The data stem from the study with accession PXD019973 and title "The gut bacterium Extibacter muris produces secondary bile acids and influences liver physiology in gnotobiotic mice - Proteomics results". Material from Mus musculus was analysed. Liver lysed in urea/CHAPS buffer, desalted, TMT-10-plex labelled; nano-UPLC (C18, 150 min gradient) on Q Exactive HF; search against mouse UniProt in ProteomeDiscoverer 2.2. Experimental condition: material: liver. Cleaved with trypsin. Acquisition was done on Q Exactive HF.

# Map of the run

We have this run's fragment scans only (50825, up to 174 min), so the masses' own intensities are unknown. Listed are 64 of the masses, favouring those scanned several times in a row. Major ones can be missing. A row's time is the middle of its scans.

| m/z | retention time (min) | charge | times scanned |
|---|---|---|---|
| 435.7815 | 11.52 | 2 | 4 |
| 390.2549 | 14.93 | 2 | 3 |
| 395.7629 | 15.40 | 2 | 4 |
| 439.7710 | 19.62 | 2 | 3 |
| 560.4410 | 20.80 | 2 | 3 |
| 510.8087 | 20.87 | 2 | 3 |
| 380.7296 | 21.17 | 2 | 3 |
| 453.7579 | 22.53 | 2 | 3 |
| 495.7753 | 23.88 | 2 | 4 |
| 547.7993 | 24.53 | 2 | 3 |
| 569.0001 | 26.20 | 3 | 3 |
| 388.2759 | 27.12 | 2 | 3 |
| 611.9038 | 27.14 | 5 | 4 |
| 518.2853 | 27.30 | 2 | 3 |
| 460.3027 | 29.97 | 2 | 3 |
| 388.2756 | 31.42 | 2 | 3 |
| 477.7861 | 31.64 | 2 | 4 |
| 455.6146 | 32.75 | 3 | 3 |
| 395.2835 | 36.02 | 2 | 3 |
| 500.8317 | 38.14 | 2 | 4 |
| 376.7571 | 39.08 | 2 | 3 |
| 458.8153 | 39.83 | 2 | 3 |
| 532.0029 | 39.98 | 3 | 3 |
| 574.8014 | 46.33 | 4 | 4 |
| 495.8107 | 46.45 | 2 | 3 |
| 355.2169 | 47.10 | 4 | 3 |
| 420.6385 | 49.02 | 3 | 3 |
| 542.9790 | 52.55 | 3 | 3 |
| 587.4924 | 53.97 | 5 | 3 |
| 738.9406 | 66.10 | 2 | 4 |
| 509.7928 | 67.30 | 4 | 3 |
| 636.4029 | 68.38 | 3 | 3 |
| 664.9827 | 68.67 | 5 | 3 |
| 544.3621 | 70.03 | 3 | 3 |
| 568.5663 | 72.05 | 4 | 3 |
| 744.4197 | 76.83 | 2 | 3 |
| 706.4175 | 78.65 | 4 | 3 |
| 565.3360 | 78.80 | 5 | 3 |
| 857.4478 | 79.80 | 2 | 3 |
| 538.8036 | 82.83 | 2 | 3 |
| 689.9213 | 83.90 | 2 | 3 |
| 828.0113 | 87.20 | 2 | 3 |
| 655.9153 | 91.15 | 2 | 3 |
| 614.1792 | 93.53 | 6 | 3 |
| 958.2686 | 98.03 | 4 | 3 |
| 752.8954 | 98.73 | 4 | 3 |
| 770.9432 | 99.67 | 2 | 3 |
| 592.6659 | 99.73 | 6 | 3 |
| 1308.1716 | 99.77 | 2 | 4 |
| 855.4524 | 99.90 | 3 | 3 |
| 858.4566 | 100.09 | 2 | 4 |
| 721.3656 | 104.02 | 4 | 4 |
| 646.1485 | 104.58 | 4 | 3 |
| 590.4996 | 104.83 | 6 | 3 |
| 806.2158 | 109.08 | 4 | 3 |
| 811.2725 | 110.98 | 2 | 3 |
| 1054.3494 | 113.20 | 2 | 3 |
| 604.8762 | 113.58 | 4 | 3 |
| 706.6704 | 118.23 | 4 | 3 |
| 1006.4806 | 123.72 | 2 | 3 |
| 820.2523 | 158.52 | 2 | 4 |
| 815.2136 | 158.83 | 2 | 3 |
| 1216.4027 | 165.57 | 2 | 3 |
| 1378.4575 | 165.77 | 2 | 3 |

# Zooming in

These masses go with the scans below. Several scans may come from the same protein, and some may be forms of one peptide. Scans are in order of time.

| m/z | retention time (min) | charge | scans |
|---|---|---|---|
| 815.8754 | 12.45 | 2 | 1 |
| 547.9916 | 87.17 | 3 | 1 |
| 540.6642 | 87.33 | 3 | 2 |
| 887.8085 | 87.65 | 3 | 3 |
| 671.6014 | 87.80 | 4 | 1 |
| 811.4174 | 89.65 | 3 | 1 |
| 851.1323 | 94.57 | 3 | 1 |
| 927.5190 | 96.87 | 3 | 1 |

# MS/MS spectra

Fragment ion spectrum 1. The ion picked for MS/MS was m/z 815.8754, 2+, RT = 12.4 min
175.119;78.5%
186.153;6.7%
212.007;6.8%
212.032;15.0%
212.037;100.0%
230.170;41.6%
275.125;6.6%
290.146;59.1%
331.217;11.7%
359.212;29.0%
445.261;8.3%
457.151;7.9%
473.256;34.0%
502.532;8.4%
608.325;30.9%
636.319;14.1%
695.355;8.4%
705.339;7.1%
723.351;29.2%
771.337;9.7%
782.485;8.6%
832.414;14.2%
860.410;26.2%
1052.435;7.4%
Peak identities: 175.119 [y1 +R], 290.146 [y2 +D], 771.337 [y6], 359.212 [b1 +[TMT6plex]-E], 473.256 [b2 +N], 636.319 [b3 +Y], 723.351 [b4 +S], 860.410 [b5 +H], 705.339 [b4-H2O], 331.217 [a1], 445.261 [a2], 608.325 [a3], 695.355 [a4], 832.414 [a5], 275.125 [int HH], 230.170 [tag ion]
Candidate sequences:
- [TMT6plex]-ENYSHHTQDDR: 99%
Protein: TAF15 RNA polymerase II, TATA box binding protein (TBP)-associated factor (Taf15, Q8BQ46)

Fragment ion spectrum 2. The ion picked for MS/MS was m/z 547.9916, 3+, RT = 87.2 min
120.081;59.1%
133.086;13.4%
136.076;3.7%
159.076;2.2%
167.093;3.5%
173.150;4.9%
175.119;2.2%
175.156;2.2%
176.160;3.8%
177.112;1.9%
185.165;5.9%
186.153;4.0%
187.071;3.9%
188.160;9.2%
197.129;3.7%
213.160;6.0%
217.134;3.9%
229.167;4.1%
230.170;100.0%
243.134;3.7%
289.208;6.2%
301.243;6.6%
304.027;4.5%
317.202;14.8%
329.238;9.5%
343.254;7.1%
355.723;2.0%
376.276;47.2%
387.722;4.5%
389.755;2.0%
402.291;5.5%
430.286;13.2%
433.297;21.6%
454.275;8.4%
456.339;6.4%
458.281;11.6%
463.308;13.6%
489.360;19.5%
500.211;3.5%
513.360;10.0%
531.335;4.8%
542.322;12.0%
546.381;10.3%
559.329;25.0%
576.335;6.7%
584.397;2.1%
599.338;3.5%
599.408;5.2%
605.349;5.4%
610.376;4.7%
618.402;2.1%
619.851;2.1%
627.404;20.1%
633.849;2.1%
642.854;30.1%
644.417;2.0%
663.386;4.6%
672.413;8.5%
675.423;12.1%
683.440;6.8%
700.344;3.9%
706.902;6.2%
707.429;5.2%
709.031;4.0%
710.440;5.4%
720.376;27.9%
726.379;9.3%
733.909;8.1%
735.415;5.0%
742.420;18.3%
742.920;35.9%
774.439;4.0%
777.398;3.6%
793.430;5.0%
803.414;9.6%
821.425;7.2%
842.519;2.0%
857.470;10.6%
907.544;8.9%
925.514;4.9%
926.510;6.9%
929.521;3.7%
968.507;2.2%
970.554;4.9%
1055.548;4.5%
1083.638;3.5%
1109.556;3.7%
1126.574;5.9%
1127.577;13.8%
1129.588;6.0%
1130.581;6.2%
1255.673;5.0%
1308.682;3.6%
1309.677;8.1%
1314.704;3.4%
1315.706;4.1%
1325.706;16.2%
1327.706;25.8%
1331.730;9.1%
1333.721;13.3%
Peak identities: none
Candidate sequences: no confident match

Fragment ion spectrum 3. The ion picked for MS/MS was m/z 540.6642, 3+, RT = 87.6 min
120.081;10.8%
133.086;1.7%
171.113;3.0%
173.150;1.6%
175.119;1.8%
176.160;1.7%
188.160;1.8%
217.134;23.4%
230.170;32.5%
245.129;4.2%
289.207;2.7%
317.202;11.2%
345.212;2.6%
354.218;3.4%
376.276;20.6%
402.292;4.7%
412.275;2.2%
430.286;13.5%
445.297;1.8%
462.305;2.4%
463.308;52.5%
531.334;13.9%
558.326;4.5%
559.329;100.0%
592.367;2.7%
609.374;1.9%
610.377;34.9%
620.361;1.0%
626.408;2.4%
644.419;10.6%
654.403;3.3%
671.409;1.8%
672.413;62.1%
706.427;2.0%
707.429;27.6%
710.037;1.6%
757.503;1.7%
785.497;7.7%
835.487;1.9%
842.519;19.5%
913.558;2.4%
Peak identities: 376.276 [y1 +K[TMT6plex]], 463.308 [y2 +S], 610.377 [y3 +F], 707.429 [y4 +P], 354.218 [y4 2+], 835.487 [y6 +GA], 531.334 [y8 2+ +II], 317.202 [b1 +[TMT6plex]-S], 430.286 [b2 +L], 559.329 [b3 +E], 672.413 [b4 +I], 785.497 [b5 +I], 842.519 [b6 +G], 913.558 [b7 +A], 445.297 [y2-H2O], 592.367 [y3-H2O], 345.212 [y4-H2O 2+], 412.275 [b2-H2O], 654.403 [b4-H2O], 289.207 [a1], 402.292 [a2], 644.419 [a4], 757.503 [a5], 171.113 [int IG], 217.134 [int PF-CO], 245.129 [int PF], 120.081 [Imm-F], 230.170 [tag ion]
Candidate sequences:
- [TMT6plex]-SLEIIGAPFSK[TMT6plex]: 99%
Protein: Arginase-1 (Arg1, Q61176)

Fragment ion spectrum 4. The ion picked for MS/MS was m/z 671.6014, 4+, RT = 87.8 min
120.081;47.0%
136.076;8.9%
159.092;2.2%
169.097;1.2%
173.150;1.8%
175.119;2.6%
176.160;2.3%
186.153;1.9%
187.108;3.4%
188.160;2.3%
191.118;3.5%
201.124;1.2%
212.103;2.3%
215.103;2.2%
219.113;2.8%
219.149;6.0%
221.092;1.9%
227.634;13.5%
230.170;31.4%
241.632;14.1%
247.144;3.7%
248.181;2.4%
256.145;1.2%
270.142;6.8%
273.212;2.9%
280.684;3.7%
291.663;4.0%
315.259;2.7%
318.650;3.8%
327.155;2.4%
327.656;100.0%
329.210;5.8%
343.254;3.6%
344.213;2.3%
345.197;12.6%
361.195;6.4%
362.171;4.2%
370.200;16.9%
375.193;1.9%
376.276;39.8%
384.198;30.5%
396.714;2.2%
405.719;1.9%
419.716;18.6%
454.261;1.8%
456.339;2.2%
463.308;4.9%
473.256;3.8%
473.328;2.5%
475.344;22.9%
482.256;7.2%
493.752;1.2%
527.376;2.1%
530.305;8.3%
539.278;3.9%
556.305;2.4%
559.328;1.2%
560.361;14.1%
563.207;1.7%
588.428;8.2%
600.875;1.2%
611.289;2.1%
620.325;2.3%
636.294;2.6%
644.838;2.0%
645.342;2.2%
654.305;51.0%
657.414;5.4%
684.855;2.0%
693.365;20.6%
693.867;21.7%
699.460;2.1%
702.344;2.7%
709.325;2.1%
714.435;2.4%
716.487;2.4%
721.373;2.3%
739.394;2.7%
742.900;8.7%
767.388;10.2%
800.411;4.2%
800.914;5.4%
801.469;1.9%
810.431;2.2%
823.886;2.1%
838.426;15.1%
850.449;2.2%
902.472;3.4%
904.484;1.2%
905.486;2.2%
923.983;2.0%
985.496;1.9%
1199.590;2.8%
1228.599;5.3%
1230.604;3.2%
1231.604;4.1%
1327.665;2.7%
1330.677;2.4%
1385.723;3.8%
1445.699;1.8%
Peak identities: 376.276 [y1 +K[TMT6plex]], 475.344 [y2 +V], 588.428 [y3 +I], 716.487 [y4 +Q], 644.838 [y9 2+], 1385.723 [y10 +P], 693.365 [y10 2+], 742.900 [y11 2+ +V], 800.411 [y12 2+ +D], 345.197 [b1 +[TMT6plex]-D], 482.256 [b2 +H], 241.632 [b2 2+], 539.278 [b3 +G], 270.142 [b3 2+], 654.305 [b4 +D], 327.656 [b4 2+], 767.388 [b5 +L], 384.198 [b5 2+], 838.426 [b6 +A], 419.716 [b6 2+], 985.496 [b7 +F], 1199.590 [b9 +VD], 823.886 [b13 2+], 699.460 [y4-NH3], 684.855 [y10-NH3 2+], 636.294 [b4-H2O], 318.650 [b4-H2O 2+], 375.193 [b5-H2O 2+], 454.261 [a2], 739.394 [a5], 810.431 [a6], 187.108 [int VD-CO], 191.118 [int AF-CO], 212.103 [int PN], 215.103 [int VD], 219.113 [int AF], 219.149 [int FV-CO], 247.144 [int FV], 362.171 [int FVD], 120.081 [Imm-F], 230.170 [tag ion], 645.342 [y9 2+ M+1], 693.867 [y10 2+ M+1], 800.914 [y12 2+ M+1]
Candidate sequences:
- [TMT6plex]-DHGDLAFVDVPNDSSFQIVK[TMT6plex] plus a sodium ion in place of a proton (+21.982 Da), site not determined: 90%
Protein: Arginase-1 (Arg1, Q61176)

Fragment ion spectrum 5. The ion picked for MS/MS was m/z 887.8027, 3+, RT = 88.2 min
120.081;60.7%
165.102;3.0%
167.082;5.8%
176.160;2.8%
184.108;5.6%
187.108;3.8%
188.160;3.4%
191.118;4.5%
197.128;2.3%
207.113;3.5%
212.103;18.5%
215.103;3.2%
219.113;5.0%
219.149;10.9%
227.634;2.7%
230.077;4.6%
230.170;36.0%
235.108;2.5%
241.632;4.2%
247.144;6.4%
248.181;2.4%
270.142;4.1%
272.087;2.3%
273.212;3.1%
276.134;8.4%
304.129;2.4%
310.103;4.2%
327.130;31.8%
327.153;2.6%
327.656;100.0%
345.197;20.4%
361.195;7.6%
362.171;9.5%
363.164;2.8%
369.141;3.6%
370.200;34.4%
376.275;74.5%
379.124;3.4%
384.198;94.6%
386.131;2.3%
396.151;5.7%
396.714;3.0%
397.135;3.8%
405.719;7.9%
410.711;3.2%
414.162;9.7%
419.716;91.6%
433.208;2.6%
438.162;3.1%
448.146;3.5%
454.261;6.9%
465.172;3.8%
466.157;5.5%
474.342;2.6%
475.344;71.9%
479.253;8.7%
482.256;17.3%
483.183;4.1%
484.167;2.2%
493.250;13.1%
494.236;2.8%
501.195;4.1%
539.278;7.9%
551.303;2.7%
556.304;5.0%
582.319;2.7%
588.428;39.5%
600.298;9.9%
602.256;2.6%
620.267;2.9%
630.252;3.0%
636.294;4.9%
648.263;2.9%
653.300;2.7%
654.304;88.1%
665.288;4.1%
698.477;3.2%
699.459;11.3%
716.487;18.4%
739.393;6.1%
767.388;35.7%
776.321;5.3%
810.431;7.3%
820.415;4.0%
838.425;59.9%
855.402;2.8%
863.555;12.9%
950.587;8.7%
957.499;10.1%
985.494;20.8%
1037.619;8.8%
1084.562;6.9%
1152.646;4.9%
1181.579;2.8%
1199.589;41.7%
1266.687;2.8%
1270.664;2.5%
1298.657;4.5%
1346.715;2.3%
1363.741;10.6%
Compared with scan 4, this peptide measures about 21.99 Da lighter. Recurring here: scan 4's b6, b6 2+, b7, b9, y1, y2, y3 and y4. Moved by the same mass: scan 4's y10 to 1363.741.
Peak identities: 376.275 [y1 +K[TMT6plex]], 475.344 [y2 +V], 588.428 [y3 +I], 716.487 [y4 +Q], 863.555 [y5 +F], 950.587 [y6 +S], 1037.619 [y7 +S], 1152.646 [y8 +D], 1266.687 [y9 +N], 1363.741 [y10 +P], 345.197 [b1 +[TMT6plex]-D], 482.256 [b2 +H], 241.632 [b2 2+], 539.278 [b3 +G], 270.142 [b3 2+], 654.304 [b4 +D], 327.656 [b4 2+], 767.388 [b5 +L], 384.198 [b5 2+], 838.425 [b6 +A], 419.716 [b6 2+], 985.494 [b7 +F], 493.250 [b7 2+], 1084.562 [b8 +V], 1199.589 [b9 +D], 600.298 [b9 2+], 1298.657 [b10 +V], 698.477 [y4-H2O], 699.459 [y4-NH3], 1346.715 [y10-NH3], 636.294 [b4-H2O], 820.415 [b6-H2O], 410.711 [b6-H2O 2+], 1181.579 [b9-H2O], 454.261 [a2], 739.393 [a5], 810.431 [a6], 957.499 [a7], 1270.664 [a10], 184.108 [int PN-CO], 187.108 [int VD-CO], 191.118 [int AF-CO], 197.128 [int VP], 207.113 [int SF-CO], 212.103 [int PN], 215.103 [int VD], 219.113 [int AF], 219.149 [int FV-CO], 230.077 [int ND], 235.108 [int SF], 247.144 [int FV], 276.134 [int FQ], 327.130 [int PND], 362.171 [int FVD], 363.164 [int SFQ], 414.162 [int PNDS], 433.208 [int AFVD], 501.195 [int PNDSS], 648.263 [int PNDSSF], 120.081 [Imm-F], 230.170 [tag ion]
Candidate sequences:
- [TMT6plex]-DHGDLAFVDVPNDSSFQIVK[TMT6plex]: 99%
Protein: Arginase-1 (Arg1, Q61176)

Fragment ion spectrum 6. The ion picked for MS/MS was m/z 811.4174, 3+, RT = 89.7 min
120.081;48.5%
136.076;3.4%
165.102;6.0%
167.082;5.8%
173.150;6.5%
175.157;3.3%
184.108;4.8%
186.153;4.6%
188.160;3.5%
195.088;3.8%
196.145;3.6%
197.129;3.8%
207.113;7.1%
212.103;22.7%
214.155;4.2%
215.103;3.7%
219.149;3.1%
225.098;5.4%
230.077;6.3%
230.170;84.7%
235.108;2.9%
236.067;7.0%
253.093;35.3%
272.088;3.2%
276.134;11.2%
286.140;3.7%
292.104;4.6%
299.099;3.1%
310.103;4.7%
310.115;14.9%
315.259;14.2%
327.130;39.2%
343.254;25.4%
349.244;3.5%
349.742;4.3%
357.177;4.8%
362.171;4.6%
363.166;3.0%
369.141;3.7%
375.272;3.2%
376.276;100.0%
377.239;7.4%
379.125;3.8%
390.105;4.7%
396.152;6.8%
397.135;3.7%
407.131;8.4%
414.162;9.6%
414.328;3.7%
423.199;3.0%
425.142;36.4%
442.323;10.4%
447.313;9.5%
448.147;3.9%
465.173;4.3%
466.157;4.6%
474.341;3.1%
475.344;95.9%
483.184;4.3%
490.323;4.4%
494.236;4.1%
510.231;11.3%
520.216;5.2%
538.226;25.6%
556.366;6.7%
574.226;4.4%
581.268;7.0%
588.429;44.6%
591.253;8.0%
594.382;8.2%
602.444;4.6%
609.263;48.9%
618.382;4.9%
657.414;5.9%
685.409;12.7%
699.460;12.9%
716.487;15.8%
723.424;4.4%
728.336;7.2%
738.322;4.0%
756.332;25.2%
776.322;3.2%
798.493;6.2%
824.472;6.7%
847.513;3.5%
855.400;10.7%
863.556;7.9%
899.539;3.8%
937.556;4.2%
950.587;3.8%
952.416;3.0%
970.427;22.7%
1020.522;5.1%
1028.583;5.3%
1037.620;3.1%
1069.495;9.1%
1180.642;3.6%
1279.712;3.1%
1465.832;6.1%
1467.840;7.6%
Against scan 5, the neutral mass is about 229.16 Da lighter. Recurring here: that scan's y1, y2, y3, y4, y5, y6 and y7. Shifted by that mass: scan 5's b2 to 253.093, b3 to 310.115, b4 to 425.142, b5 to 538.226, b6 to 609.263.
Peak identities: 376.276 [y1 +K[TMT6plex]], 475.344 [y2 +V], 588.429 [y3 +I], 716.487 [y4 +Q], 863.556 [y5 +F], 950.587 [y6 +S], 1037.620 [y7 +S], 253.093 [b2 +DH], 310.115 [b3 +G], 425.142 [b4 +D], 538.226 [b5 +L], 609.263 [b6 +A], 756.332 [b7 +F], 855.400 [b8 +V], 970.427 [b9 +D], 1069.495 [b10 +V], 699.460 [y4-NH3], 292.104 [b3-H2O], 407.131 [b4-H2O], 520.216 [b5-H2O], 591.253 [b6-H2O], 738.322 [b7-H2O], 952.416 [b9-H2O], 225.098 [a2], 510.231 [a5], 581.268 [a6], 728.336 [a7], 184.108 [int PN-CO], 195.088 [int HG], 197.129 [int VP], 207.113 [int SF-CO], 212.103 [int PN], 215.103 [int VD], 230.077 [int ND], 235.108 [int SF], 276.134 [int FQ], 286.140 [int GDL], 327.130 [int PND], 357.177 [int GDLA], 362.171 [int FVD], 363.166 [int SFQ], 414.162 [int PNDS], 423.199 [int HGDL], 120.081 [Imm-F], 230.170 [tag ion]
Candidate sequences:
- DHGDLAFVDVPNDSSFQIVK[TMT6plex]: 99%
Protein: Arginase-1 (Arg1, Q61176)

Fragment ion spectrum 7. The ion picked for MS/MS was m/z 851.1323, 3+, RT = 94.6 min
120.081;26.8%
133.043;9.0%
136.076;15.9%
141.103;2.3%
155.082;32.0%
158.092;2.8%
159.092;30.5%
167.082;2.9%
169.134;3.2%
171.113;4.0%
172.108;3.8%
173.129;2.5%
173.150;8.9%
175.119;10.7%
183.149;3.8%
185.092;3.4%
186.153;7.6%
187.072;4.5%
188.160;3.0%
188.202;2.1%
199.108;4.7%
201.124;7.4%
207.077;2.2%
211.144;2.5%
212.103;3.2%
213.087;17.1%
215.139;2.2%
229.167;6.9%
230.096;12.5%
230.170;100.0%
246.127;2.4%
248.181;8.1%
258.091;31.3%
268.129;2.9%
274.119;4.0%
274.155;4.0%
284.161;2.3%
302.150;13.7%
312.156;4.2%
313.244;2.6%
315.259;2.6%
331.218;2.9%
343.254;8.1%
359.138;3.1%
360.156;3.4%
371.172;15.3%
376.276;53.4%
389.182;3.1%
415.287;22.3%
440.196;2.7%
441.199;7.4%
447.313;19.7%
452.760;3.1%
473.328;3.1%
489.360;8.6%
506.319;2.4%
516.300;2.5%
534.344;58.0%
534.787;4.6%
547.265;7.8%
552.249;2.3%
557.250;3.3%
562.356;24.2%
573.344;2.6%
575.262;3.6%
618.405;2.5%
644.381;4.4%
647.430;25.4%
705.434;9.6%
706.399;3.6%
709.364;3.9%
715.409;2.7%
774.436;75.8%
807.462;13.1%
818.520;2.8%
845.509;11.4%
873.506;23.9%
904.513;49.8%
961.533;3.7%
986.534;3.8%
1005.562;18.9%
Peak identities: 376.276 [y1 +K[TMT6plex]], 447.313 [y2 +A], 534.344 [y3 +S], 647.430 [y4 +I], 807.462 [y5 +C[Carbamidomethyl]], 904.513 [y6 +P], 452.760 [y6 2+], 1005.562 [y7 +T], 415.287 [b2 +GK[TMT6plex]], 562.356 [b3 +F], 774.436 [b5 +PD], 873.506 [b6 +V], 845.509 [a6], 155.082 [int PG], 171.113 [int TP-CO], 173.129 [int VT-CO], 185.092 [int PD-CO], 199.108 [int TP], 201.124 [int VT], 213.087 [int PD], 230.096 [int PC[Carbamidomethyl]-CO], 258.091 [int PC[Carbamidomethyl]], 274.119 [int SW], 302.150 [int PGF], 312.156 [int PDV], 359.138 [int TPC[Carbamidomethyl]], 360.156 [int FPD], 371.172 [int PC[Carbamidomethyl]I], 389.182 [int PGFS], 575.262 [int PGFSW], 120.081 [Imm-F], 133.043 [Imm-C(cam)], 159.092 [Imm-W], 230.170 [tag ion]
Candidate sequences:
- GK[TMT6plex]FPDVPGFSWVTPC[Carbamidomethyl]ISAK[TMT6plex]: 99%
Protein: Arginase-1 (Arg1, Q61176)

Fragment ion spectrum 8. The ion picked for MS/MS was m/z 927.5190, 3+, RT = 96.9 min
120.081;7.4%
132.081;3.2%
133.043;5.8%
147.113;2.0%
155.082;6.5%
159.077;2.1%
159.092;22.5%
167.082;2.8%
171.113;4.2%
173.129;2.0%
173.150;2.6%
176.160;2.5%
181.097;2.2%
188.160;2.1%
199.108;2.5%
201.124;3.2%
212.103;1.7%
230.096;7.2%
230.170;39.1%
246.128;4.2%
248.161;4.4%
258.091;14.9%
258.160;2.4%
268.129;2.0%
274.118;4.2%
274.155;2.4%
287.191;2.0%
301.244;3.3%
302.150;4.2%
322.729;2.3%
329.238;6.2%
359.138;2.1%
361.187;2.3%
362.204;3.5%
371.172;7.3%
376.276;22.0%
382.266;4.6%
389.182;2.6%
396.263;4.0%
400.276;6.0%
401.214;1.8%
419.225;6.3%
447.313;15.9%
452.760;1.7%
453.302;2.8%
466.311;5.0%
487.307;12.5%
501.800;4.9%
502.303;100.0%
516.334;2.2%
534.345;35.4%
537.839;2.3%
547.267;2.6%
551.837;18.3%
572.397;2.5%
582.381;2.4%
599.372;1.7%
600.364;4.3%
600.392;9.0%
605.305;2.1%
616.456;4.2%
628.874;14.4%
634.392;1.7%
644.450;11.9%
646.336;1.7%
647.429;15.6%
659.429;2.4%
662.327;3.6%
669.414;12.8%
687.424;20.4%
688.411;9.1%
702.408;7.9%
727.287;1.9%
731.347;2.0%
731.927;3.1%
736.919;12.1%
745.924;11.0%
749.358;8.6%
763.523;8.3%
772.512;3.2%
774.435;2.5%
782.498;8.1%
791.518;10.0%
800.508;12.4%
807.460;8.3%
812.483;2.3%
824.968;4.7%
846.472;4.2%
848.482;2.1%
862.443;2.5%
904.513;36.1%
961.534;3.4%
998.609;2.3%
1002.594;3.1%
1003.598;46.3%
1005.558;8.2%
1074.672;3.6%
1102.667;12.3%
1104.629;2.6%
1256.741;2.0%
Against scan 7, the neutral mass is about 229.16 Da heavier. Shared peaks include that scan's y1, y2, y3, y4, y5, y6, y6 2+ and y7. Shifted by that mass: scan 7's b2 to 644.450, b3 to 791.518, b5 to 1003.598, b6 to 1102.667.
Peak identities: 376.276 [y1 +K[TMT6plex]], 447.313 [y2 +A], 534.345 [y3 +S], 647.429 [y4 +I], 807.460 [y5 +C[Carbamidomethyl]], 904.513 [y6 +P], 452.760 [y6 2+], 1005.558 [y7 +T], 1104.629 [y8 +V], 287.191 [b1 +[TMT6plex]-G], 644.450 [b2 +K[TMT6plex]], 322.729 [b2 2+], 791.518 [b3 +F], 396.263 [b3 2+], 1003.598 [b5 +PD], 502.303 [b5 2+], 1102.667 [b6 +V], 551.837 [b6 2+], 600.364 [b7 2+ +P], 1256.741 [b8 +G], 628.874 [b8 2+], 702.408 [b9 2+ +F], 745.924 [b10 2+ +S], 516.334 [y3-H2O], 736.919 [b10-H2O 2+], 616.456 [a2], 763.523 [a3], 1074.672 [a6], 155.082 [int PG], 159.077 [int SA], 171.113 [int TP-CO], 173.129 [int VT-CO], 181.097 [int TP-H2O], 199.108 [int TP], 201.124 [int VT], 230.096 [int PC[Carbamidomethyl]-CO], 258.091 [int PC[Carbamidomethyl]], 274.118 [int SW], 302.150 [int PGF], 359.138 [int TPC[Carbamidomethyl]], 371.172 [int PC[Carbamidomethyl]I], 389.182 [int PGFS], 120.081 [Imm-F], 133.043 [Imm-C(cam)], 159.092 [Imm-W], 230.170 [tag ion]
Candidate sequences:
- [TMT6plex]-GK[TMT6plex]FPDVPGFSWVTPC[Carbamidomethyl]ISAK[TMT6plex]: 99%
Protein: Arginase-1 (Arg1, Q61176)

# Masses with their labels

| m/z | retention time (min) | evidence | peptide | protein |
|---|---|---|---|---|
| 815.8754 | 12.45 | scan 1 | [TMT6plex]-ENYSHHTQDDR | Taf15 |
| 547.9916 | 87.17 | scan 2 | unlabelled | - |
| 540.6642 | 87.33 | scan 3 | [TMT6plex]-SLEIIGAPFSK[TMT6plex] | Arg1 |
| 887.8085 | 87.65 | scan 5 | [TMT6plex]-DHGDLAFVDVPNDSSFQIVK[TMT6plex] | Arg1 |
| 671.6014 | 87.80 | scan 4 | [TMT6plex]-DHGDLAFVDVPNDSSFQIVK[TMT6plex] plus a sodium ion in place of a proton (+21.982 Da), site not determined | Arg1 |
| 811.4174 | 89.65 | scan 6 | DHGDLAFVDVPNDSSFQIVK[TMT6plex] | Arg1 |
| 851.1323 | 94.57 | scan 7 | GK[TMT6plex]FPDVPGFSWVTPC[Carbamidomethyl]ISAK[TMT6plex] | Arg1 |
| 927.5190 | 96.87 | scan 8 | [TMT6plex]-GK[TMT6plex]FPDVPGFSWVTPC[Carbamidomethyl]ISAK[TMT6plex] | Arg1 |

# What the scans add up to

- Scans 3, 4, 5, 6, 7 and 8: 3 peptides of Arginase-1 (Arg1, Q61176). These scans cover residues 7-17, 49-68 and 154-172 of its 323 residues.